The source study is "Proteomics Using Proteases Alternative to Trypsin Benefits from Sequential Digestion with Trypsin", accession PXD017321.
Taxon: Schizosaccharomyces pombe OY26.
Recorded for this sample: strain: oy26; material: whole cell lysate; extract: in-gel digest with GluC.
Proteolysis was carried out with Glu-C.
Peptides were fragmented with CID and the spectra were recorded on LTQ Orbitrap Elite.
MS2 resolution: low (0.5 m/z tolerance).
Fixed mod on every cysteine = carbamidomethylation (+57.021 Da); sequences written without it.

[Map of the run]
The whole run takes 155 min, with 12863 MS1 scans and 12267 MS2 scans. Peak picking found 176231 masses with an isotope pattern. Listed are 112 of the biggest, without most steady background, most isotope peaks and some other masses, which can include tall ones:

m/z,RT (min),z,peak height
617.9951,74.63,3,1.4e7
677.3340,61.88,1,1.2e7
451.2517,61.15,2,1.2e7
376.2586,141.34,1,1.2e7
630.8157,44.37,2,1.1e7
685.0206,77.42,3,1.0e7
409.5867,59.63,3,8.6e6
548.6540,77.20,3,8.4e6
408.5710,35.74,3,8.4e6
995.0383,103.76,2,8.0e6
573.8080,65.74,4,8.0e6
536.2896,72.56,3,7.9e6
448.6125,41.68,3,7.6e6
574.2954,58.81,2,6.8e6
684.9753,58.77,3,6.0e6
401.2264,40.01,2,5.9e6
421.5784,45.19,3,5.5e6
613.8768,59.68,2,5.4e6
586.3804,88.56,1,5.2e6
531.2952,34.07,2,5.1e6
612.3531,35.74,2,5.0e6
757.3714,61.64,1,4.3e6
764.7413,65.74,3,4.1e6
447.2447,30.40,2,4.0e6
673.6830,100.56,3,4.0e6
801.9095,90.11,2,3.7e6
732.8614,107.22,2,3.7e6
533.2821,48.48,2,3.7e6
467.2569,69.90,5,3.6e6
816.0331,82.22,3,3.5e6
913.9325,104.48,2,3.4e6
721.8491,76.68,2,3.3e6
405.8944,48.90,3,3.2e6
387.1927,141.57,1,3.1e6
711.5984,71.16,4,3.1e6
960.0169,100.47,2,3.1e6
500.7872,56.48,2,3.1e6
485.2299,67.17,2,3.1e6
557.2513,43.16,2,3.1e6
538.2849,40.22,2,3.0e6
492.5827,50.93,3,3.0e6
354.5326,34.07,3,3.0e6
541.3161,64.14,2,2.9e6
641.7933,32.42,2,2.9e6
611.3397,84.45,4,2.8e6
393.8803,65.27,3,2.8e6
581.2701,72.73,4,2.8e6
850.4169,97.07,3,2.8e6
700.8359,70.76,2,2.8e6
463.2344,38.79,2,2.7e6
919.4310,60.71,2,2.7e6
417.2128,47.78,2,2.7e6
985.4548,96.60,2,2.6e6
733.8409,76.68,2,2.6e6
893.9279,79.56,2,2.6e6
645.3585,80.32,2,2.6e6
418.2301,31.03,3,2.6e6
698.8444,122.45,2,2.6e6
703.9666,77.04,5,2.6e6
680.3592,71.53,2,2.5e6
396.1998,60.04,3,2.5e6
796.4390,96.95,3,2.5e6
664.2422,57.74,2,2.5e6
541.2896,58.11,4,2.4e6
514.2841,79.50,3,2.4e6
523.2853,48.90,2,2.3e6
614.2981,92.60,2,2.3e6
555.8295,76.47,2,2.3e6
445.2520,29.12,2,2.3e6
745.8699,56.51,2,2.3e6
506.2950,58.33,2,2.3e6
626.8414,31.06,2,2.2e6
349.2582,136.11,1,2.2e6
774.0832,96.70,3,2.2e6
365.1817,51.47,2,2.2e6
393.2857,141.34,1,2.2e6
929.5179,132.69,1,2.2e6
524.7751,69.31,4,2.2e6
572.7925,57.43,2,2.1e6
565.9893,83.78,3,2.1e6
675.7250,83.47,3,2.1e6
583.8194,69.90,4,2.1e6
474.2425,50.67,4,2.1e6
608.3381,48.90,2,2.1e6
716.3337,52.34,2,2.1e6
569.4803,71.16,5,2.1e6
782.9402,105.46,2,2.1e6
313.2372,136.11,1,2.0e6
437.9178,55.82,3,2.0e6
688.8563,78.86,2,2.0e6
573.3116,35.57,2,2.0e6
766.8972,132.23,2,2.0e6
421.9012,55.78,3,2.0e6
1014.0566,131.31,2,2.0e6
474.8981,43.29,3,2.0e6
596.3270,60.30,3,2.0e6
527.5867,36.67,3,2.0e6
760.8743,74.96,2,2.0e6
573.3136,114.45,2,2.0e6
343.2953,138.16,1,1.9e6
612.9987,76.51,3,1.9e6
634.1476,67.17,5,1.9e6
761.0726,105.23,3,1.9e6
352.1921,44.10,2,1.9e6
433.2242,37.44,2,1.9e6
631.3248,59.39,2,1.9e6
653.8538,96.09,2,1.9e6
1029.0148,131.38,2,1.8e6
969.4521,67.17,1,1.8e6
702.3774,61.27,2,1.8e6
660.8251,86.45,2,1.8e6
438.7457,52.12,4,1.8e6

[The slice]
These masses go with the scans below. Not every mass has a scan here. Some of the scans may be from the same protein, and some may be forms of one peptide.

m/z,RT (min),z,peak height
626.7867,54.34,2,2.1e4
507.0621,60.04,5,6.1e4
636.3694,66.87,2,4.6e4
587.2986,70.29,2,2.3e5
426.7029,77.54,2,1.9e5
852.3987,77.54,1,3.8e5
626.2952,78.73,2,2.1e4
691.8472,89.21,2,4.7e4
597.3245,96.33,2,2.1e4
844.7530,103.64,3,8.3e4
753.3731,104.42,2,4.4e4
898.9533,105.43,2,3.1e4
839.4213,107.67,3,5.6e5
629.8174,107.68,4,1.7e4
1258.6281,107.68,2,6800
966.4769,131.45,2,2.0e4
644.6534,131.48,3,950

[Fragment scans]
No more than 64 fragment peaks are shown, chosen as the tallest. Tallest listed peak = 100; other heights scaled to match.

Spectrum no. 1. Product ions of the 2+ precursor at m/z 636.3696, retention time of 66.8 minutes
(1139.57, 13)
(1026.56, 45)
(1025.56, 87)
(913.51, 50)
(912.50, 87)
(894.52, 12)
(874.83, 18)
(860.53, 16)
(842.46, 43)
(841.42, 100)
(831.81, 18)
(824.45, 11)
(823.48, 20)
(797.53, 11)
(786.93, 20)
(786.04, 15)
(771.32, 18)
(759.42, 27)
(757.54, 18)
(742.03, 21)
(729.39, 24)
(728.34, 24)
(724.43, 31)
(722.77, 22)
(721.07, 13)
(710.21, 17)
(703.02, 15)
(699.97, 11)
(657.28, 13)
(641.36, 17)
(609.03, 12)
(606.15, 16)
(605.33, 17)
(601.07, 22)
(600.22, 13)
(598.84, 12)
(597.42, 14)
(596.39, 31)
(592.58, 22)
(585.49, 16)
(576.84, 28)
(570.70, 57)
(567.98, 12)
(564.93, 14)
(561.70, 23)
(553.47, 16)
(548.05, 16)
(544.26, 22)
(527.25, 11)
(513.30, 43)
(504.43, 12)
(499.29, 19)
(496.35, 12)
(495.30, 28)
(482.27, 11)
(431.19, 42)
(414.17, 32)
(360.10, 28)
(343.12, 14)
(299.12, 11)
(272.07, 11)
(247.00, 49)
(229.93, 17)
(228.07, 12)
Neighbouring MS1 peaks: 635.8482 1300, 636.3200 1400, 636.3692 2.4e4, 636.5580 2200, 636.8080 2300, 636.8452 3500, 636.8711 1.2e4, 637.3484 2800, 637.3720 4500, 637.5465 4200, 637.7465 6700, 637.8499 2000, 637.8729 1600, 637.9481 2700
Call: LAKTVQSLALNN (secure, 99%)
Assignments:
(1139.57, 13) (b11)
(1026.56, 45) (b10 M+1)
(1025.56, 87) (b10)
(913.51, 50) (b9 M+1)
(912.50, 87) (b9)
(894.52, 12) (b9-H2O)
(874.83, 18) (n/a)
(860.53, 16) (n/a)
(842.46, 43) (b8 M+1)
(841.42, 100) (b8)
(831.81, 18) (n/a)
(824.45, 11) (n/a)
(823.48, 20) (b8-H2O)
(797.53, 11) (n/a)
(786.93, 20) (n/a)
(786.04, 15) (n/a)
(771.32, 18) (n/a)
(759.42, 27) (y7)
(757.54, 18) (n/a)
(742.03, 21) (n/a)
(729.39, 24) (n/a)
(728.34, 24) (b7)
(724.43, 31) (n/a)
(722.77, 22) (n/a)
(721.07, 13) (n/a)
(710.21, 17) (n/a)
(703.02, 15) (n/a)
(699.97, 11) (n/a)
(657.28, 13) (n/a)
(641.36, 17) (b6)
(609.03, 12) (n/a)
(606.15, 16) (n/a)
(605.33, 17) (n/a)
(601.07, 22) (n/a)
(600.22, 13) (n/a)
(598.84, 12) (n/a)
(597.42, 14) (n/a)
(596.39, 31) (n/a)
(592.58, 22) (n/a)
(585.49, 16) (n/a)
(576.84, 28) (n/a)
(570.70, 57) (n/a)
(567.98, 12) (n/a)
(564.93, 14) (n/a)
(561.70, 23) (n/a)
(553.47, 16) (n/a)
(548.05, 16) (n/a)
(544.26, 22) (y5)
(527.25, 11) (y5-NH3)
(513.30, 43) (b5)
(504.43, 12) (n/a)
(499.29, 19) (n/a)
(496.35, 12) (b5-H2O M+1)
(495.30, 28) (b5-H2O)
(482.27, 11) (n/a)
(431.19, 42) (y4)
(414.17, 32) (b4)
(360.10, 28) (y3)
(343.12, 14) (y3-NH3)
(299.12, 11) (n/a)
(272.07, 11) (n/a)
(247.00, 49) (y2)
(229.93, 17) (n/a)
(228.07, 12) (n/a)

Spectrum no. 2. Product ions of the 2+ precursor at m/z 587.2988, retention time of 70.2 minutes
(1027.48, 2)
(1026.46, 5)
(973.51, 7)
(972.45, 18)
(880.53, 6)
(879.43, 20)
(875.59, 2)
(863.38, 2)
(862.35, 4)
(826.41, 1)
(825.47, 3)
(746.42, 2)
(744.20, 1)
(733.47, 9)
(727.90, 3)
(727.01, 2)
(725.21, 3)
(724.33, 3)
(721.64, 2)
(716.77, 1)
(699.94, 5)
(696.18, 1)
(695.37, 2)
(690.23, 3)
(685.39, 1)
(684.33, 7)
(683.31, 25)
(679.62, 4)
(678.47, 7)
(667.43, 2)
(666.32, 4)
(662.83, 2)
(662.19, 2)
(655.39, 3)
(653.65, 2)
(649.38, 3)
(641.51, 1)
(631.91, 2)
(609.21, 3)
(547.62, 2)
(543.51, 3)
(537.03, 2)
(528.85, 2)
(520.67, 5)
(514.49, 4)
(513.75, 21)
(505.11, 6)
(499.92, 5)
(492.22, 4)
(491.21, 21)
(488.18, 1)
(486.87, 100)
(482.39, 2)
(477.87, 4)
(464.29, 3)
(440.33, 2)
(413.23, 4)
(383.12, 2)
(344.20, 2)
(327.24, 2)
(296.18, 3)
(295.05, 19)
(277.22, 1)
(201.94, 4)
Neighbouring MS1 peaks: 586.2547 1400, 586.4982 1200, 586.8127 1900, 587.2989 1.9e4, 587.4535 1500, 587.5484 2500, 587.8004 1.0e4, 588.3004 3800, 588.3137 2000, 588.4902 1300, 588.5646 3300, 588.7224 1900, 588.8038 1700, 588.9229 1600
Call: SNPERVPVFE (secure, 98%)
Assignments:
(1027.48, 2) (b9 M+1)
(1026.46, 5) (b9)
(973.51, 7) (y8 M+1)
(972.45, 18) (y8)
(880.53, 6) (b8 M+1)
(879.43, 20) (b8)
(875.59, 2) (n/a)
(863.38, 2) (b8-NH3 M+1)
(862.35, 4) (b8-NH3)
(826.41, 1) (n/a)
(825.47, 3) (n/a)
(746.42, 2) (n/a)
(744.20, 1) (n/a)
(733.47, 9) (n/a)
(727.90, 3) (n/a)
(727.01, 2) (n/a)
(725.21, 3) (n/a)
(724.33, 3) (n/a)
(721.64, 2) (n/a)
(716.77, 1) (n/a)
(699.94, 5) (n/a)
(696.18, 1) (n/a)
(695.37, 2) (n/a)
(690.23, 3) (n/a)
(685.39, 1) (n/a)
(684.33, 7) (b6 M+1)
(683.31, 25) (b6)
(679.62, 4) (n/a)
(678.47, 7) (n/a)
(667.43, 2) (b6-NH3 M+1)
(666.32, 4) (b6-NH3)
(662.83, 2) (n/a)
(662.19, 2) (n/a)
(655.39, 3) (a6)
(653.65, 2) (n/a)
(649.38, 3) (n/a)
(641.51, 1) (n/a)
(631.91, 2) (n/a)
(609.21, 3) (n/a)
(547.62, 2) (n/a)
(543.51, 3) (n/a)
(537.03, 2) (n/a)
(528.85, 2) (n/a)
(520.67, 5) (n/a)
(514.49, 4) (n/a)
(513.75, 21) (b9^2)
(505.11, 6) (n/a)
(499.92, 5) (n/a)
(492.22, 4) (y4 M+1)
(491.21, 21) (y4)
(488.18, 1) (n/a)
(486.87, 100) (y8^2)
(482.39, 2) (n/a)
(477.87, 4) (n/a)
(464.29, 3) (n/a)
(440.33, 2) (n/a)
(413.23, 4) (n/a)
(383.12, 2) (n/a)
(344.20, 2) (n/a)
(327.24, 2) (n/a)
(296.18, 3) (n/a)
(295.05, 19) (y2)
(277.22, 1) (n/a)
(201.94, 4) (b2)

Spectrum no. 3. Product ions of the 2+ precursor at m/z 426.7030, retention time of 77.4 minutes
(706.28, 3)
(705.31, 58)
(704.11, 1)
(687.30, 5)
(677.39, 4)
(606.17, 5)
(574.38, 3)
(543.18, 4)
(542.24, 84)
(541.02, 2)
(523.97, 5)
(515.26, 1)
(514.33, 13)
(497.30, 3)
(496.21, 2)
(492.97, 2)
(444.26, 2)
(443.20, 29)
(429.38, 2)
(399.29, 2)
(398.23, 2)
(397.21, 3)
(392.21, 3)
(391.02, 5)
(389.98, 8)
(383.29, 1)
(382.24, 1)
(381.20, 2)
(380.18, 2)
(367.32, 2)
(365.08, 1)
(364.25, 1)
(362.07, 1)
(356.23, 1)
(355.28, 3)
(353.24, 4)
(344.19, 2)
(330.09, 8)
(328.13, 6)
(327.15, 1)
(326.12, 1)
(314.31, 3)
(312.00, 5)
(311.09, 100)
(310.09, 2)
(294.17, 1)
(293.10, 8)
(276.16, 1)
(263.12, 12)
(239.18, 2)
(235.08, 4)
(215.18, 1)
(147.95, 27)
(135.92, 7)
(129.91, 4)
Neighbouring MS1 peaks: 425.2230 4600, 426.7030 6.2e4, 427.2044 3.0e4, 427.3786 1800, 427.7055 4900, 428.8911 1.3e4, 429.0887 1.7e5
Call: VDDIVYE (probable, 85%); else EAEIVYE (outside chance, 5%)
Assignments under the best match:
(706.28, 3) (b6 M+1)
(705.31, 58) (b6)
(704.11, 1) (n/a)
(687.30, 5) (b6-H2O)
(677.39, 4) (n/a)
(606.17, 5) (n/a)
(574.38, 3) (n/a)
(543.18, 4) (b5 M+1)
(542.24, 84) (b5)
(541.02, 2) (n/a)
(523.97, 5) (n/a)
(515.26, 1) (n/a)
(514.33, 13) (a5)
(497.30, 3) (n/a)
(496.21, 2) (n/a)
(492.97, 2) (n/a)
(444.26, 2) (b4 M+1)
(443.20, 29) (b4)
(429.38, 2) (n/a)
(399.29, 2) (n/a)
(398.23, 2) (n/a)
(397.21, 3) (n/a)
(392.21, 3) (n/a)
(391.02, 5) (n/a)
(389.98, 8) (n/a)
(383.29, 1) (n/a)
(382.24, 1) (n/a)
(381.20, 2) (n/a)
(380.18, 2) (n/a)
(367.32, 2) (n/a)
(365.08, 1) (n/a)
(364.25, 1) (n/a)
(362.07, 1) (n/a)
(356.23, 1) (n/a)
(355.28, 3) (n/a)
(353.24, 4) (n/a)
(344.19, 2) (n/a)
(330.09, 8) (b3)
(328.13, 6) (n/a)
(327.15, 1) (n/a)
(326.12, 1) (n/a)
(314.31, 3) (n/a)
(312.00, 5) (n/a)
(311.09, 100) (y2)
(310.09, 2) (n/a)
(294.17, 1) (n/a)
(293.10, 8) (y2-H2O)
(276.16, 1) (n/a)
(263.12, 12) (n/a)
(239.18, 2) (n/a)
(235.08, 4) (n/a)
(215.18, 1) (n/a)
(147.95, 27) (y1)
(135.92, 7) (n/a)
(129.91, 4) (n/a)

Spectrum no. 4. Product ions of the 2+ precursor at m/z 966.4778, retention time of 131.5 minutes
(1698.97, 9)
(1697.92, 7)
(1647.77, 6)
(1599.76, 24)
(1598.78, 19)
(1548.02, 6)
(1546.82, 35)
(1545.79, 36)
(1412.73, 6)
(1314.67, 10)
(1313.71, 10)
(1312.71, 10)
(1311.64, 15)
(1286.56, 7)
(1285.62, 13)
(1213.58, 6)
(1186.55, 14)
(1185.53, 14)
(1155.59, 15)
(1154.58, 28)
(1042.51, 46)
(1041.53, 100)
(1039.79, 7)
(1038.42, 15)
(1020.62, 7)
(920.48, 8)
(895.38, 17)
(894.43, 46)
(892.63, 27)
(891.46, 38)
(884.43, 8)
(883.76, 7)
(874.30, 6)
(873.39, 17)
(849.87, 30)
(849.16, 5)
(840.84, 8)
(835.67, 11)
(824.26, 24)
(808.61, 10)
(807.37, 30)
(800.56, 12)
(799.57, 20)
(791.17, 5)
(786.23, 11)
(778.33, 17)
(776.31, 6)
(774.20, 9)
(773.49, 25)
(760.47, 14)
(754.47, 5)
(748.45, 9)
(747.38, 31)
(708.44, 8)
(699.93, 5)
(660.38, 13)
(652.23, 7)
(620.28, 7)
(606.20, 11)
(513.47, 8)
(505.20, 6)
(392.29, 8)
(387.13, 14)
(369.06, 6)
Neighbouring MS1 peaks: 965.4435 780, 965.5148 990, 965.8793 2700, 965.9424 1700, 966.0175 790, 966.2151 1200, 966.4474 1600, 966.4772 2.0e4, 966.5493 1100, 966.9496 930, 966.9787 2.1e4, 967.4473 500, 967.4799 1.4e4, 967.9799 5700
Call: DGITPYMIFFKDGLVSE (secure, 99%)
Assignments:
(1698.97, 9) (b15 M+1)
(1697.92, 7) (b15)
(1647.77, 6) (n/a)
(1599.76, 24) (b14 M+1)
(1598.78, 19) (b14)
(1548.02, 6) (n/a)
(1546.82, 35) (y13 M+1)
(1545.79, 36) (y13)
(1412.73, 6) (n/a)
(1314.67, 10) (n/a)
(1313.71, 10) (n/a)
(1312.71, 10) (n/a)
(1311.64, 15) (n/a)
(1286.56, 7) (y11 M+1)
(1285.62, 13) (y11)
(1213.58, 6) (n/a)
(1186.55, 14) (n/a)
(1185.53, 14) (b10)
(1155.59, 15) (y10 M+1)
(1154.58, 28) (y10)
(1042.51, 46) (y9 M+1)
(1041.53, 100) (y9)
(1039.79, 7) (n/a)
(1038.42, 15) (b9)
(1020.62, 7) (b9-H2O)
(920.48, 8) (n/a)
(895.38, 17) (y8 M+1)
(894.43, 46) (y8)
(892.63, 27) (b8 M+1)
(891.46, 38) (b8)
(884.43, 8) (n/a)
(883.76, 7) (n/a)
(874.30, 6) (b8-H2O M+1)
(873.39, 17) (b8-H2O)
(849.87, 30) (n/a)
(849.16, 5) (n/a)
(840.84, 8) (n/a)
(835.67, 11) (n/a)
(824.26, 24) (n/a)
(808.61, 10) (n/a)
(807.37, 30) (n/a)
(800.56, 12) (n/a)
(799.57, 20) (n/a)
(791.17, 5) (n/a)
(786.23, 11) (n/a)
(778.33, 17) (b7)
(776.31, 6) (n/a)
(774.20, 9) (n/a)
(773.49, 25) (y13^2)
(760.47, 14) (b7-H2O)
(754.47, 5) (n/a)
(748.45, 9) (y7 M+1)
(747.38, 31) (y7)
(708.44, 8) (n/a)
(699.93, 5) (n/a)
(660.38, 13) (n/a)
(652.23, 7) (n/a)
(620.28, 7) (n/a)
(606.20, 11) (n/a)
(513.47, 8) (n/a)
(505.20, 6) (n/a)
(392.29, 8) (n/a)
(387.13, 14) (b4)
(369.06, 6) (b4-H2O)

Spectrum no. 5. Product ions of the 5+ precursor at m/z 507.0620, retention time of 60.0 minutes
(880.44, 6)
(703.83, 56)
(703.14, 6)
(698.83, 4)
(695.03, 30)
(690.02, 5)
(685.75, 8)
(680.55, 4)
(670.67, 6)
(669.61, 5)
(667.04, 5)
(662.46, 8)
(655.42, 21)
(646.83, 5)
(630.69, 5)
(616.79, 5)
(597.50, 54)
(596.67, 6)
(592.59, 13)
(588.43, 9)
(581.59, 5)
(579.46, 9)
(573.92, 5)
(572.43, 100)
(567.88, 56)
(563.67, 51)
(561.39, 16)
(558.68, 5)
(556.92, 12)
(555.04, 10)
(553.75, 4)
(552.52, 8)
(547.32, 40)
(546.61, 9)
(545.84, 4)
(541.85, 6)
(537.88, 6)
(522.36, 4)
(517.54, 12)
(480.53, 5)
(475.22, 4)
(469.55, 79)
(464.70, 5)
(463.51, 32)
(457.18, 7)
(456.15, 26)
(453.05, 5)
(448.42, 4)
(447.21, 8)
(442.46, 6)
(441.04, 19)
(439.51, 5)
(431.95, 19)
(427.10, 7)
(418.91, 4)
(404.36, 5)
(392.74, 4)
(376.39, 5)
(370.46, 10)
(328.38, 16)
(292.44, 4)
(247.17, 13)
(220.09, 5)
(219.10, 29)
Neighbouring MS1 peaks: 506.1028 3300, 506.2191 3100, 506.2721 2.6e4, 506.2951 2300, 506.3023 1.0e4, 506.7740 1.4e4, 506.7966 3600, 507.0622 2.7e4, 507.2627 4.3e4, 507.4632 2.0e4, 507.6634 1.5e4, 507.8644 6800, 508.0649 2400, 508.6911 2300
Call: none found

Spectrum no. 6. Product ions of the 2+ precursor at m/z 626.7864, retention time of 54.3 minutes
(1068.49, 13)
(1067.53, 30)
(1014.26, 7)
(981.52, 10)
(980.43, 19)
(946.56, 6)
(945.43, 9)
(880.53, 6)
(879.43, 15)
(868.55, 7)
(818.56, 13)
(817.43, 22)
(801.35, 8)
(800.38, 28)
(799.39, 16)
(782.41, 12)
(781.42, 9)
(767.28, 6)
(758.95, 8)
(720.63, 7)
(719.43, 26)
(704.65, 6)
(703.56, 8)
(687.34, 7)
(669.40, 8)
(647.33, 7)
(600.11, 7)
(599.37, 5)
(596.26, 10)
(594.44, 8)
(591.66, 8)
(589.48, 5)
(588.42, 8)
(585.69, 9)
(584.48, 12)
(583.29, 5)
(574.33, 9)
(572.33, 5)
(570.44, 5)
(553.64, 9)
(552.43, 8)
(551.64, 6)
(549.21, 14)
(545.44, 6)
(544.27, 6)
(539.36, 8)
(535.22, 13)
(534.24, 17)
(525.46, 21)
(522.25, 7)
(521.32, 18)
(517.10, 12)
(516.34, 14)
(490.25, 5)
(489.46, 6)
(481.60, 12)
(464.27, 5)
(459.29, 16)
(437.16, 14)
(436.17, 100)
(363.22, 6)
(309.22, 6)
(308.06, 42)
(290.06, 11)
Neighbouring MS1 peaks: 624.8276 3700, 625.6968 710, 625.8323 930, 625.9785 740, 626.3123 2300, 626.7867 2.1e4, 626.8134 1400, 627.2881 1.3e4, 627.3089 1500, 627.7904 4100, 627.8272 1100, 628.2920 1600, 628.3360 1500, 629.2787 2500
Call: NASTCIGIKCE (secure, 99%)
Assignments:
(1068.49, 13) (y9 M+1)
(1067.53, 30) (y9)
(1014.26, 7) (n/a)
(981.52, 10) (y8 M+1)
(980.43, 19) (y8)
(946.56, 6) (b9 M+1)
(945.43, 9) (b9)
(880.53, 6) (y7 M+1)
(879.43, 15) (y7)
(868.55, 7) (n/a)
(818.56, 13) (b8 M+1)
(817.43, 22) (b8)
(801.35, 8) (b8-NH3 M+1)
(800.38, 28) (b8-NH3)
(799.39, 16) (b8-H2O)
(782.41, 12) (n/a)
(781.42, 9) (n/a)
(767.28, 6) (n/a)
(758.95, 8) (n/a)
(720.63, 7) (n/a)
(719.43, 26) (y6)
(704.65, 6) (n/a)
(703.56, 8) (n/a)
(687.34, 7) (b7-NH3)
(669.40, 8) (n/a)
(647.33, 7) (b6)
(600.11, 7) (n/a)
(599.37, 5) (n/a)
(596.26, 10) (n/a)
(594.44, 8) (n/a)
(591.66, 8) (n/a)
(589.48, 5) (n/a)
(588.42, 8) (n/a)
(585.69, 9) (n/a)
(584.48, 12) (n/a)
(583.29, 5) (n/a)
(574.33, 9) (n/a)
(572.33, 5) (n/a)
(570.44, 5) (n/a)
(553.64, 9) (n/a)
(552.43, 8) (n/a)
(551.64, 6) (n/a)
(549.21, 14) (y4)
(545.44, 6) (n/a)
(544.27, 6) (n/a)
(539.36, 8) (n/a)
(535.22, 13) (n/a)
(534.24, 17) (b5)
(525.46, 21) (n/a)
(522.25, 7) (n/a)
(521.32, 18) (n/a)
(517.10, 12) (n/a)
(516.34, 14) (n/a)
(490.25, 5) (n/a)
(489.46, 6) (n/a)
(481.60, 12) (n/a)
(464.27, 5) (n/a)
(459.29, 16) (n/a)
(437.16, 14) (y3 M+1)
(436.17, 100) (y3)
(363.22, 6) (n/a)
(309.22, 6) (n/a)
(308.06, 42) (y2)
(290.06, 11) (y2-H2O)

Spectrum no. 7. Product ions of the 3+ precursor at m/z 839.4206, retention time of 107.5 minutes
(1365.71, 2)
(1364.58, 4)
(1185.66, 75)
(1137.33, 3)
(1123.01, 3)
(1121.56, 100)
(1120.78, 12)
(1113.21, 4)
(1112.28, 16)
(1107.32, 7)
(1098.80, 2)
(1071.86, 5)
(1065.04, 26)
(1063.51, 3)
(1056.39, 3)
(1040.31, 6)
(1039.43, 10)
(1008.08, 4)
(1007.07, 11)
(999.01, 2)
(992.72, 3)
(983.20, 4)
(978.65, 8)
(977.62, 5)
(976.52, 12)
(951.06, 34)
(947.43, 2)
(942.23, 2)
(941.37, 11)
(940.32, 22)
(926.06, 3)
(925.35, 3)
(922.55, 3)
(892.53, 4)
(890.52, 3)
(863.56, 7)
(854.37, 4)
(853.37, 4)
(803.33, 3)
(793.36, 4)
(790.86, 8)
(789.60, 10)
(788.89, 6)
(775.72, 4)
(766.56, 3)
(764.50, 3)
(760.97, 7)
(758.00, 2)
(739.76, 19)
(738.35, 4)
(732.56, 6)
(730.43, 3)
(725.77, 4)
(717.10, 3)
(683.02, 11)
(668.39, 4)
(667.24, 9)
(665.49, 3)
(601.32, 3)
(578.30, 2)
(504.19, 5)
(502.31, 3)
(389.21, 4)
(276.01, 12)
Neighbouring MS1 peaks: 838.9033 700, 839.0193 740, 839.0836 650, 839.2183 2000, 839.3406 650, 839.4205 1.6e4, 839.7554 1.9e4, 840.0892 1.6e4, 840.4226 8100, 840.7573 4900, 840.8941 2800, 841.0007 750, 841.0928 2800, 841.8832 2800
Call: MLLYKDVISGDELVSDAYDLKE (secure, 99%)
Assignments:
(1365.71, 2) (b12 M+1)
(1364.58, 4) (b12)
(1185.66, 75) (n/a)
(1137.33, 3) (n/a)
(1123.01, 3) (n/a)
(1121.56, 100) (n/a)
(1120.78, 12) (n/a)
(1113.21, 4) (n/a)
(1112.28, 16) (b20-H2O^2)
(1107.32, 7) (n/a)
(1098.80, 2) (n/a)
(1071.86, 5) (n/a)
(1065.04, 26) (n/a)
(1063.51, 3) (b9)
(1056.39, 3) (n/a)
(1040.31, 6) (y9 M+1)
(1039.43, 10) (y9)
(1008.08, 4) (n/a)
(1007.07, 11) (b18^2)
(999.01, 2) (n/a)
(992.72, 3) (n/a)
(983.20, 4) (n/a)
(978.65, 8) (n/a)
(977.62, 5) (b8 M+1)
(976.52, 12) (b8)
(951.06, 34) (n/a)
(947.43, 2) (n/a)
(942.23, 2) (n/a)
(941.37, 11) (y8 M+1)
(940.32, 22) (y8)
(926.06, 3) (n/a)
(925.35, 3) (n/a)
(922.55, 3) (n/a)
(892.53, 4) (n/a)
(890.52, 3) (n/a)
(863.56, 7) (n/a)
(854.37, 4) (n/a)
(853.37, 4) (y7)
(803.33, 3) (n/a)
(793.36, 4) (n/a)
(790.86, 8) (n/a)
(789.60, 10) (n/a)
(788.89, 6) (b14^2)
(775.72, 4) (n/a)
(766.56, 3) (n/a)
(764.50, 3) (n/a)
(760.97, 7) (n/a)
(758.00, 2) (n/a)
(739.76, 19) (b13^2)
(738.35, 4) (y6)
(732.56, 6) (n/a)
(730.43, 3) (n/a)
(725.77, 4) (n/a)
(717.10, 3) (n/a)
(683.02, 11) (b12^2)
(668.39, 4) (y5 M+1)
(667.24, 9) (y5)
(665.49, 3) (n/a)
(601.32, 3) (n/a)
(578.30, 2) (n/a)
(504.19, 5) (y4)
(502.31, 3) (n/a)
(389.21, 4) (y3)
(276.01, 12) (y2)

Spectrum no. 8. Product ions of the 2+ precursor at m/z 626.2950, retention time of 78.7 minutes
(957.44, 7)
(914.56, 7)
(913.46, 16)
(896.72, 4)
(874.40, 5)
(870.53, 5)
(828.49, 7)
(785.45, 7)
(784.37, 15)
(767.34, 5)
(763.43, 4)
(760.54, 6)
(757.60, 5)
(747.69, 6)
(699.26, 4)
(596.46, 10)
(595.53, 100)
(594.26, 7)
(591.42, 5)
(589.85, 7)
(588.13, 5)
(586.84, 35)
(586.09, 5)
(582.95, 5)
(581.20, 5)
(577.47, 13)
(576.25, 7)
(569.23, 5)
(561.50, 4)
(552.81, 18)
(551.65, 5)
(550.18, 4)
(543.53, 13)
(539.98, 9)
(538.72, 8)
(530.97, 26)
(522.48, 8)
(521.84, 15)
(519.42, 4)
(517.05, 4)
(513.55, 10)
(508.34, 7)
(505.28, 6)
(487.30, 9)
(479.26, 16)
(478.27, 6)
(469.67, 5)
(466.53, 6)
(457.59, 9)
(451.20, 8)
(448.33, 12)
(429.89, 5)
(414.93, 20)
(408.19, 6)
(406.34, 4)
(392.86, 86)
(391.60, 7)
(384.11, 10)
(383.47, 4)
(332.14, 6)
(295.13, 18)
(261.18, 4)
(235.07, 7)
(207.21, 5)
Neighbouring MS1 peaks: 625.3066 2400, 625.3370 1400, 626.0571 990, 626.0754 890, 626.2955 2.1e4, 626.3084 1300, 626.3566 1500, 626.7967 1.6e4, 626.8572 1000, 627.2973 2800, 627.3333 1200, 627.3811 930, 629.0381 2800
Call: no confident match

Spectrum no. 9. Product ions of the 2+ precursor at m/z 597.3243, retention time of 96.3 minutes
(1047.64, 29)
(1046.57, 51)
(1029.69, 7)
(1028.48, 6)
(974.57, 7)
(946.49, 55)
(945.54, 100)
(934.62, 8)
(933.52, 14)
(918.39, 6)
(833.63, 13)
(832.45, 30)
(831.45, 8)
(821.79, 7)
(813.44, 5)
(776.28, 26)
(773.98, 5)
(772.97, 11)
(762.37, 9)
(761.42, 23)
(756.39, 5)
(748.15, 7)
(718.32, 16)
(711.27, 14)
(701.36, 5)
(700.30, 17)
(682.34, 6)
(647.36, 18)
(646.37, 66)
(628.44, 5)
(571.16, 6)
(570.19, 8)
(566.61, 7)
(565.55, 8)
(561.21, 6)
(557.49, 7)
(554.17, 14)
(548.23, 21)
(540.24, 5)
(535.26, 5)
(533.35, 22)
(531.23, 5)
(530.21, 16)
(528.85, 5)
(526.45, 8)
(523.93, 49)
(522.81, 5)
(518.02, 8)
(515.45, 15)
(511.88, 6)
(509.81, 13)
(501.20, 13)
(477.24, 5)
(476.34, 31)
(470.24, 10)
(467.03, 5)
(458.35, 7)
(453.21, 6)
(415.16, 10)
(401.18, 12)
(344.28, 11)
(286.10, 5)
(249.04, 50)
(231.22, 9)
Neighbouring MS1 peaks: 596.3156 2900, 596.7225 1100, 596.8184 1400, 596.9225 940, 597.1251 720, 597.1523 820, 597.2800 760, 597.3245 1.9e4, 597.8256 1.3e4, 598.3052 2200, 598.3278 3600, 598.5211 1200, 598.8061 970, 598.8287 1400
Call: KSFIGLDALTE (secure, 99%)
Assignments:
(1047.64, 29) (b10 M+1)
(1046.57, 51) (b10)
(1029.69, 7) (b10-NH3)
(1028.48, 6) (b10-H2O)
(974.57, 7) (n/a)
(946.49, 55) (b9 M+1)
(945.54, 100) (b9)
(934.62, 8) (n/a)
(933.52, 14) (n/a)
(918.39, 6) (n/a)
(833.63, 13) (b8 M+1)
(832.45, 30) (b8)
(831.45, 8) (y8)
(821.79, 7) (n/a)
(813.44, 5) (y8-H2O)
(776.28, 26) (n/a)
(773.98, 5) (n/a)
(772.97, 11) (n/a)
(762.37, 9) (b7 M+1)
(761.42, 23) (b7)
(756.39, 5) (n/a)
(748.15, 7) (n/a)
(718.32, 16) (y7)
(711.27, 14) (n/a)
(701.36, 5) (y7-H2O M+1)
(700.30, 17) (y7-H2O)
(682.34, 6) (n/a)
(647.36, 18) (b6 M+1)
(646.37, 66) (b6)
(628.44, 5) (b6-H2O)
(571.16, 6) (n/a)
(570.19, 8) (n/a)
(566.61, 7) (n/a)
(565.55, 8) (n/a)
(561.21, 6) (n/a)
(557.49, 7) (n/a)
(554.17, 14) (n/a)
(548.23, 21) (y5)
(540.24, 5) (n/a)
(535.26, 5) (n/a)
(533.35, 22) (b5)
(531.23, 5) (y5-H2O M+1)
(530.21, 16) (y5-H2O)
(528.85, 5) (n/a)
(526.45, 8) (n/a)
(523.93, 49) (b10^2)
(522.81, 5) (n/a)
(518.02, 8) (n/a)
(515.45, 15) (n/a)
(511.88, 6) (n/a)
(509.81, 13) (n/a)
(501.20, 13) (n/a)
(477.24, 5) (b4 M+1)
(476.34, 31) (b4)
(470.24, 10) (n/a)
(467.03, 5) (n/a)
(458.35, 7) (b4-H2O)
(453.21, 6) (n/a)
(415.16, 10) (y4-H2O)
(401.18, 12) (n/a)
(344.28, 11) (n/a)
(286.10, 5) (n/a)
(249.04, 50) (y2)
(231.22, 9) (n/a)

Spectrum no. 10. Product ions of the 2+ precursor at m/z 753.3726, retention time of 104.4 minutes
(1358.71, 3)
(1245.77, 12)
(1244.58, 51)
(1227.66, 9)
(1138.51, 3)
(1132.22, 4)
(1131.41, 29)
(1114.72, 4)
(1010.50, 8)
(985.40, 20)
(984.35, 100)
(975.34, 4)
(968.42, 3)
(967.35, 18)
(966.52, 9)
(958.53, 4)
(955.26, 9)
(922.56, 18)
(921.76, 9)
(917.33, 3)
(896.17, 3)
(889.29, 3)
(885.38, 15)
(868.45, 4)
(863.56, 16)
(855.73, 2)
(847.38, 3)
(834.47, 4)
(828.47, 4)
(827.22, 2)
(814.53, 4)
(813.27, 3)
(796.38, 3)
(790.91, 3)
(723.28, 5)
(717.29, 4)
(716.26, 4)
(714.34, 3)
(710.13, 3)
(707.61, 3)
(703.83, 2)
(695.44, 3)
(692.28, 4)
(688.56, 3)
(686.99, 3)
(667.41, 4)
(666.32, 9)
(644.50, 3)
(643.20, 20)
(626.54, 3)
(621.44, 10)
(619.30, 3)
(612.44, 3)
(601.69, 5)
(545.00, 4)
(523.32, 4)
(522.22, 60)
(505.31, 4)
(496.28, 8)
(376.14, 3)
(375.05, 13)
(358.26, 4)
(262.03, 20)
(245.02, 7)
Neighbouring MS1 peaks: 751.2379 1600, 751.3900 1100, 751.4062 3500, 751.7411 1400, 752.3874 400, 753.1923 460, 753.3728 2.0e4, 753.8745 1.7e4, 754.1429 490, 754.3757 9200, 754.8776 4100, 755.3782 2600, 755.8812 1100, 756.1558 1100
Call: LNEEQASLVFLEN (probable, 90%)
Assignments:
(1358.71, 3) (n/a)
(1245.77, 12) (b11 M+1)
(1244.58, 51) (b11)
(1227.66, 9) (b11-NH3)
(1138.51, 3) (n/a)
(1132.22, 4) (b10 M+1)
(1131.41, 29) (b10)
(1114.72, 4) (n/a)
(1010.50, 8) (n/a)
(985.40, 20) (b9 M+1)
(984.35, 100) (b9)
(975.34, 4) (n/a)
(968.42, 3) (b9-NH3 M+1)
(967.35, 18) (b9-NH3)
(966.52, 9) (b9-H2O)
(958.53, 4) (n/a)
(955.26, 9) (n/a)
(922.56, 18) (n/a)
(921.76, 9) (n/a)
(917.33, 3) (n/a)
(896.17, 3) (n/a)
(889.29, 3) (n/a)
(885.38, 15) (b8)
(868.45, 4) (b8-NH3)
(863.56, 16) (n/a)
(855.73, 2) (n/a)
(847.38, 3) (n/a)
(834.47, 4) (n/a)
(828.47, 4) (n/a)
(827.22, 2) (n/a)
(814.53, 4) (n/a)
(813.27, 3) (n/a)
(796.38, 3) (n/a)
(790.91, 3) (n/a)
(723.28, 5) (n/a)
(717.29, 4) (n/a)
(716.26, 4) (y6-H2O)
(714.34, 3) (n/a)
(710.13, 3) (n/a)
(707.61, 3) (n/a)
(703.83, 2) (n/a)
(695.44, 3) (n/a)
(692.28, 4) (n/a)
(688.56, 3) (n/a)
(686.99, 3) (n/a)
(667.41, 4) (n/a)
(666.32, 9) (n/a)
(644.50, 3) (n/a)
(643.20, 20) (n/a)
(626.54, 3) (n/a)
(621.44, 10) (y5)
(619.30, 3) (n/a)
(612.44, 3) (n/a)
(601.69, 5) (n/a)
(545.00, 4) (n/a)
(523.32, 4) (y4 M+1)
(522.22, 60) (y4)
(505.31, 4) (n/a)
(496.28, 8) (n/a)
(376.14, 3) (y3 M+1)
(375.05, 13) (y3)
(358.26, 4) (n/a)
(262.03, 20) (y2)
(245.02, 7) (y2-NH3)

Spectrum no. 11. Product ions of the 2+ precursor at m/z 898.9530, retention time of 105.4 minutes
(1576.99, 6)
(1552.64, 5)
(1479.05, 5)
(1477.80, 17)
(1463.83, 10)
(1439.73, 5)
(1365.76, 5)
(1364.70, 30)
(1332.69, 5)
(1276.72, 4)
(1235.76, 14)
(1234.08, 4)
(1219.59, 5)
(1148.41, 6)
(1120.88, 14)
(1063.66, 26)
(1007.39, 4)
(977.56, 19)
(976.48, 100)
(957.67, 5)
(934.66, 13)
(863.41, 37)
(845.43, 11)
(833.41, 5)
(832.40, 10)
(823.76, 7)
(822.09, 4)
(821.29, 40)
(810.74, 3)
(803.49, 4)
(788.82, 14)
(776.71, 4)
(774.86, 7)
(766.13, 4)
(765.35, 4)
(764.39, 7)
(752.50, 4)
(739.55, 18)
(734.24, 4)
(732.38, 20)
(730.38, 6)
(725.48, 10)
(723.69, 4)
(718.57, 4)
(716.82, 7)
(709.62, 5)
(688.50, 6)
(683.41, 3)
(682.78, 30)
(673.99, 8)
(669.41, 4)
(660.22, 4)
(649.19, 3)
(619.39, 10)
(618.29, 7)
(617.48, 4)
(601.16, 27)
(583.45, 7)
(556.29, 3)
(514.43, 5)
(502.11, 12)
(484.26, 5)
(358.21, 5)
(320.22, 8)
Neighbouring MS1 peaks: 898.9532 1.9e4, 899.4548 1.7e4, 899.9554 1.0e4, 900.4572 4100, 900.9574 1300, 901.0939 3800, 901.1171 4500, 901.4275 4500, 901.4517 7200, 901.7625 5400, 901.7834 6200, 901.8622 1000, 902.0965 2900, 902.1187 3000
Compared with scan 7, the neutral mass is about 719.35 Da lighter. Shared peaks include scan 7's b8, b9, b12, b12^2, b13^2 and b14^2. Moved by the same mass: scan 7's y9 to 320.22 (y3 here).
Call: MLLYKDVISGDELVSD (secure, 99%)
Assignments:
(1576.99, 6) (b14)
(1552.64, 5) (n/a)
(1479.05, 5) (n/a)
(1477.80, 17) (b13)
(1463.83, 10) (n/a)
(1439.73, 5) (y13)
(1365.76, 5) (b12 M+1)
(1364.70, 30) (b12)
(1332.69, 5) (n/a)
(1276.72, 4) (y12)
(1235.76, 14) (b11)
(1234.08, 4) (n/a)
(1219.59, 5) (n/a)
(1148.41, 6) (n/a)
(1120.88, 14) (b10)
(1063.66, 26) (b9)
(1007.39, 4) (n/a)
(977.56, 19) (b8 M+1)
(976.48, 100) (b8)
(957.67, 5) (n/a)
(934.66, 13) (y9)
(863.41, 37) (b7)
(845.43, 11) (b7-H2O)
(833.41, 5) (n/a)
(832.40, 10) (b15^2)
(823.76, 7) (n/a)
(822.09, 4) (y8 M+1)
(821.29, 40) (y8)
(810.74, 3) (n/a)
(803.49, 4) (y8-H2O)
(788.82, 14) (b14^2)
(776.71, 4) (n/a)
(774.86, 7) (n/a)
(766.13, 4) (n/a)
(765.35, 4) (b6 M+1)
(764.39, 7) (b6)
(752.50, 4) (n/a)
(739.55, 18) (b13^2)
(734.24, 4) (y7)
(732.38, 20) (n/a)
(730.38, 6) (n/a)
(725.48, 10) (n/a)
(723.69, 4) (n/a)
(718.57, 4) (n/a)
(716.82, 7) (n/a)
(709.62, 5) (n/a)
(688.50, 6) (n/a)
(683.41, 3) (n/a)
(682.78, 30) (b12^2)
(673.99, 8) (n/a)
(669.41, 4) (n/a)
(660.22, 4) (n/a)
(649.19, 3) (n/a)
(619.39, 10) (n/a)
(618.29, 7) (n/a)
(617.48, 4) (n/a)
(601.16, 27) (n/a)
(583.45, 7) (n/a)
(556.29, 3) (n/a)
(514.43, 5) (n/a)
(502.11, 12) (n/a)
(484.26, 5) (n/a)
(358.21, 5) (b3)
(320.22, 8) (y3)

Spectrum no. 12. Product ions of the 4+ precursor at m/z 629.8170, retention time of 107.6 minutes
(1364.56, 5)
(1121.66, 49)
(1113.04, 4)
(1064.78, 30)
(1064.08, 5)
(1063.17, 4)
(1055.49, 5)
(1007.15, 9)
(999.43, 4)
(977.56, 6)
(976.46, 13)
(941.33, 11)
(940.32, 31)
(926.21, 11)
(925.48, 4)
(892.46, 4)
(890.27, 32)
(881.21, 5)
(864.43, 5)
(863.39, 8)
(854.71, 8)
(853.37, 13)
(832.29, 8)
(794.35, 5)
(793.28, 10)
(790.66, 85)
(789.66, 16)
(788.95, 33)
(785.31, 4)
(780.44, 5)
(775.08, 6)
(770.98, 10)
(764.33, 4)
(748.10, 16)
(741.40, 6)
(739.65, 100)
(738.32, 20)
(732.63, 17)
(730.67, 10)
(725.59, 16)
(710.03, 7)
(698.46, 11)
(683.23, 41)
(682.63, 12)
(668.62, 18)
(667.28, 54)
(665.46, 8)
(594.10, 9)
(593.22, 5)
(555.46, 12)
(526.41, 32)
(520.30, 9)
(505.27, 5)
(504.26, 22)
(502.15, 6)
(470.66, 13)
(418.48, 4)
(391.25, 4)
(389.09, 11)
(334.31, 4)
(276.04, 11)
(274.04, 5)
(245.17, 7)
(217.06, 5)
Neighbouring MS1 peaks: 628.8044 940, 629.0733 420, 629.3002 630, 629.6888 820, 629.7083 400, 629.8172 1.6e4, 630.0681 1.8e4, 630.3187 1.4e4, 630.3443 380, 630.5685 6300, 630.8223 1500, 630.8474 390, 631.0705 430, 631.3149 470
The same neutral mass as scan 7, in a different charge state and at about the same time. Shared peaks include that scan's b18^2, y2, y3, y4, y5, y6, y7 and y8.
Call: MLLYKDVISGDELVSDAYDLKE (secure, 99%)
Assignments:
(1364.56, 5) (b12)
(1121.66, 49) (n/a)
(1113.04, 4) (n/a)
(1064.78, 30) (b19^2)
(1064.08, 5) (n/a)
(1063.17, 4) (n/a)
(1055.49, 5) (b19-H2O^2)
(1007.15, 9) (b18^2)
(999.43, 4) (n/a)
(977.56, 6) (b8 M+1)
(976.46, 13) (b8)
(941.33, 11) (y8 M+1)
(940.32, 31) (y8)
(926.21, 11) (n/a)
(925.48, 4) (n/a)
(892.46, 4) (n/a)
(890.27, 32) (b16^2)
(881.21, 5) (n/a)
(864.43, 5) (b7 M+1)
(863.39, 8) (b7)
(854.71, 8) (n/a)
(853.37, 13) (y7)
(832.29, 8) (b15^2)
(794.35, 5) (n/a)
(793.28, 10) (n/a)
(790.66, 85) (b21^3)
(789.66, 16) (n/a)
(788.95, 33) (b14^2)
(785.31, 4) (n/a)
(780.44, 5) (n/a)
(775.08, 6) (n/a)
(770.98, 10) (y14^2)
(764.33, 4) (b6)
(748.10, 16) (n/a)
(741.40, 6) (n/a)
(739.65, 100) (b13^2)
(738.32, 20) (y6)
(732.63, 17) (n/a)
(730.67, 10) (n/a)
(725.59, 16) (n/a)
(710.03, 7) (n/a)
(698.46, 11) (n/a)
(683.23, 41) (b12^2)
(682.63, 12) (n/a)
(668.62, 18) (n/a)
(667.28, 54) (y5)
(665.46, 8) (n/a)
(594.10, 9) (n/a)
(593.22, 5) (n/a)
(555.46, 12) (n/a)
(526.41, 32) (n/a)
(520.30, 9) (y9^2)
(505.27, 5) (y4 M+1)
(504.26, 22) (y4)
(502.15, 6) (n/a)
(470.66, 13) (y8^2)
(418.48, 4) (n/a)
(391.25, 4) (n/a)
(389.09, 11) (y3)
(334.31, 4) (y5^2)
(276.04, 11) (y2)
(274.04, 5) (n/a)
(245.17, 7) (b2)
(217.06, 5) (a2)

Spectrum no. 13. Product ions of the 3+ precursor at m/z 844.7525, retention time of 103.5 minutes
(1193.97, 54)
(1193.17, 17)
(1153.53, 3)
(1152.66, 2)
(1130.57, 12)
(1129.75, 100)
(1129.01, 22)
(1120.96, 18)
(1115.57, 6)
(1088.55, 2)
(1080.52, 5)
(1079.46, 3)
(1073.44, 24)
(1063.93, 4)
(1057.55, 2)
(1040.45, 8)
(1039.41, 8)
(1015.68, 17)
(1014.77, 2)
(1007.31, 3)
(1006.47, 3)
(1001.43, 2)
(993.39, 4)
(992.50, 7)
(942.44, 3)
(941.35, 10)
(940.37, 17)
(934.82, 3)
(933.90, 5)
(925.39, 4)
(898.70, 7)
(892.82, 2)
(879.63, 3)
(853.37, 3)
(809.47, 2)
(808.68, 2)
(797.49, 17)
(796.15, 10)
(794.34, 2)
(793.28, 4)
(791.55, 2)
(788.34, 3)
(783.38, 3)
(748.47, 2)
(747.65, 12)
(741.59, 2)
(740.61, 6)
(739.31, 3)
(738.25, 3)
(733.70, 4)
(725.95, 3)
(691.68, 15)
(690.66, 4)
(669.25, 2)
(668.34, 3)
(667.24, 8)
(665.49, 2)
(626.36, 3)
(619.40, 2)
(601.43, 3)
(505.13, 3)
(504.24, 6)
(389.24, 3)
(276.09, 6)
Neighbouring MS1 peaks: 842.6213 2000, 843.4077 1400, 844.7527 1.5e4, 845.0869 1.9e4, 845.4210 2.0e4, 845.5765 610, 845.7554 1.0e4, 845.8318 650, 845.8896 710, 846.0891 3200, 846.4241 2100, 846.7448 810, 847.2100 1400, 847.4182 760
Compared with scan 7, this peptide measures about 16.00 Da heavier. Shared peaks include scan 7's y2, y3, y4, y5, y7, y8 and y9. Shifted by that mass, divided by the ion's charge: that scan's b8 to 992.50, b9 to 1079.46, b13^2 to 747.65.
Call: M(ox)LLYKDVISGDELVSDAYDLKE (secure, 99%)
Assignments:
(1193.97, 54) (n/a)
(1193.17, 17) (y21^2 or b21^2)
(1153.53, 3) (n/a)
(1152.66, 2) (y10)
(1130.57, 12) (n/a)
(1129.75, 100) (n/a)
(1129.01, 22) (b20^2)
(1120.96, 18) (n/a)
(1115.57, 6) (n/a)
(1088.55, 2) (n/a)
(1080.52, 5) (n/a)
(1079.46, 3) (b9)
(1073.44, 24) (n/a)
(1063.93, 4) (n/a)
(1057.55, 2) (n/a)
(1040.45, 8) (n/a)
(1039.41, 8) (y9)
(1015.68, 17) (n/a)
(1014.77, 2) (n/a)
(1007.31, 3) (n/a)
(1006.47, 3) (n/a)
(1001.43, 2) (n/a)
(993.39, 4) (b8 M+1)
(992.50, 7) (b8)
(942.44, 3) (n/a)
(941.35, 10) (y8 M+1)
(940.37, 17) (y8)
(934.82, 3) (n/a)
(933.90, 5) (n/a)
(925.39, 4) (n/a)
(898.70, 7) (n/a)
(892.82, 2) (n/a)
(879.63, 3) (n/a)
(853.37, 3) (y7)
(809.47, 2) (n/a)
(808.68, 2) (n/a)
(797.49, 17) (n/a)
(796.15, 10) (n/a)
(794.34, 2) (n/a)
(793.28, 4) (n/a)
(791.55, 2) (n/a)
(788.34, 3) (n/a)
(783.38, 3) (n/a)
(748.47, 2) (n/a)
(747.65, 12) (b13^2)
(741.59, 2) (n/a)
(740.61, 6) (n/a)
(739.31, 3) (n/a)
(738.25, 3) (n/a)
(733.70, 4) (n/a)
(725.95, 3) (n/a)
(691.68, 15) (n/a)
(690.66, 4) (n/a)
(669.25, 2) (n/a)
(668.34, 3) (y5 M+1)
(667.24, 8) (y5)
(665.49, 2) (n/a)
(626.36, 3) (b11^2)
(619.40, 2) (n/a)
(601.43, 3) (n/a)
(505.13, 3) (n/a)
(504.24, 6) (y4)
(389.24, 3) (y3)
(276.09, 6) (y2)

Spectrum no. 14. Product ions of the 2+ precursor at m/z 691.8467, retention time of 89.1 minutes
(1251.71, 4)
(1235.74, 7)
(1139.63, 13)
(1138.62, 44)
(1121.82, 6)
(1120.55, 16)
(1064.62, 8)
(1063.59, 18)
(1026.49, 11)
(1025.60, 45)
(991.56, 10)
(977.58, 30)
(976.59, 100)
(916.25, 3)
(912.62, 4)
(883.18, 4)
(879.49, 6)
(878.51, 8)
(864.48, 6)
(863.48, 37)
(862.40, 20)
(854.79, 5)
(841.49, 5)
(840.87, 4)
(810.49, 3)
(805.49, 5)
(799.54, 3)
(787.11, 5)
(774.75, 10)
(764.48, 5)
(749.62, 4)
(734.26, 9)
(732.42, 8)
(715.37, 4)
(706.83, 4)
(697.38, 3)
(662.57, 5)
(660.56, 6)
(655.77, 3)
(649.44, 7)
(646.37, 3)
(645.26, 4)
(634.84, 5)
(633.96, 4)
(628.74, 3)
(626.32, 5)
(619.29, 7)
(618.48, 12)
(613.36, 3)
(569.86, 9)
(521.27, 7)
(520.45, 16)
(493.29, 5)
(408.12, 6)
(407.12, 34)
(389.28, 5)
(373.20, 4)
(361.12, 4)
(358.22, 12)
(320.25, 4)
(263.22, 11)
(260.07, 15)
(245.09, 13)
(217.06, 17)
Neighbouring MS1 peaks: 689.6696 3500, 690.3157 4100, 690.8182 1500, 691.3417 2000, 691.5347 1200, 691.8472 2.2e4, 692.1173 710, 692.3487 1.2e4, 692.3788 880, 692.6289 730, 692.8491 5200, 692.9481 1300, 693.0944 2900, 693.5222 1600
Against scan 11, the neutral mass is about 414.21 Da lighter. Recurring here: that scan's b3, b6, b7, b8, b9 and b11. Shifted by that mass: that scan's y7 to 320.25 (y3 here), y8 to 407.12 (y4 here), y12 to 862.40 (y8 here), y13 to 1025.60 (y9 here).
Call: MLLYKDVISGDE (secure, 99%)
Assignments:
(1251.71, 4) (y11)
(1235.74, 7) (b11)
(1139.63, 13) (y10 M+1)
(1138.62, 44) (y10)
(1121.82, 6) (n/a)
(1120.55, 16) (b10 or y10-H2O)
(1064.62, 8) (b9 M+1)
(1063.59, 18) (b9)
(1026.49, 11) (y9 M+1)
(1025.60, 45) (y9)
(991.56, 10) (n/a)
(977.58, 30) (b8 M+1)
(976.59, 100) (b8)
(916.25, 3) (n/a)
(912.62, 4) (n/a)
(883.18, 4) (n/a)
(879.49, 6) (n/a)
(878.51, 8) (n/a)
(864.48, 6) (b7 M+1)
(863.48, 37) (b7)
(862.40, 20) (y8)
(854.79, 5) (n/a)
(841.49, 5) (n/a)
(840.87, 4) (n/a)
(810.49, 3) (n/a)
(805.49, 5) (n/a)
(799.54, 3) (n/a)
(787.11, 5) (n/a)
(774.75, 10) (n/a)
(764.48, 5) (b6)
(749.62, 4) (n/a)
(734.26, 9) (y7)
(732.42, 8) (n/a)
(715.37, 4) (n/a)
(706.83, 4) (n/a)
(697.38, 3) (n/a)
(662.57, 5) (n/a)
(660.56, 6) (n/a)
(655.77, 3) (n/a)
(649.44, 7) (b5)
(646.37, 3) (n/a)
(645.26, 4) (n/a)
(634.84, 5) (n/a)
(633.96, 4) (n/a)
(628.74, 3) (n/a)
(626.32, 5) (y11^2)
(619.29, 7) (n/a)
(618.48, 12) (b11^2)
(613.36, 3) (n/a)
(569.86, 9) (y10^2)
(521.27, 7) (b4)
(520.45, 16) (n/a)
(493.29, 5) (a4)
(408.12, 6) (y4 M+1)
(407.12, 34) (y4)
(389.28, 5) (n/a)
(373.20, 4) (n/a)
(361.12, 4) (n/a)
(358.22, 12) (b3)
(320.25, 4) (y3)
(263.22, 11) (y2)
(260.07, 15) (n/a)
(245.09, 13) (b2)
(217.06, 17) (a2)

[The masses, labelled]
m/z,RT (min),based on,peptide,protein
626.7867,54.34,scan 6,NASTCIGIKCE,pre10
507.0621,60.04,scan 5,unknown,-
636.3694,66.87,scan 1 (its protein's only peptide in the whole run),LAKTVQSLALNN,ard1 (rests on one peptide)
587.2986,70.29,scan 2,SNPERVPVFE,p23fy
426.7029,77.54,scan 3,VDDIVYE,p23fy
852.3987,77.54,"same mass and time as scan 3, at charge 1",VDDIVYE,p23fy
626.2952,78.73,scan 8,unknown,-
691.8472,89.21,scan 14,MLLYKDVISGDE,p23fy
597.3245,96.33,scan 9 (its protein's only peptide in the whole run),KSFIGLDALTE,SPAC977.05c (or a close relative) (rests on one peptide)
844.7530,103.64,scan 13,M(ox)LLYKDVISGDELVSDAYDLKE,p23fy
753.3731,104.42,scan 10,LNEEQASLVFLEN,-
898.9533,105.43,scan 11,MLLYKDVISGDELVSD,p23fy
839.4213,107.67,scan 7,MLLYKDVISGDELVSDAYDLKE,p23fy
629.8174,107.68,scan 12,MLLYKDVISGDELVSDAYDLKE,p23fy
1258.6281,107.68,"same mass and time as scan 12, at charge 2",MLLYKDVISGDELVSDAYDLKE,p23fy
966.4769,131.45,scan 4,DGITPYMIFFKDGLVSE,p23fy
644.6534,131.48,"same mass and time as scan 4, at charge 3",DGITPYMIFFKDGLVSE,p23fy

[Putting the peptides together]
- Scans 2, 3, 4, 7, 11, 12, 13 and 14: 6 peptides of Translationally-controlled tumor protein homolog (p23fy, Q10344). These scans cover residues 1-29, 102-111 and 150-166 of its 168 residues.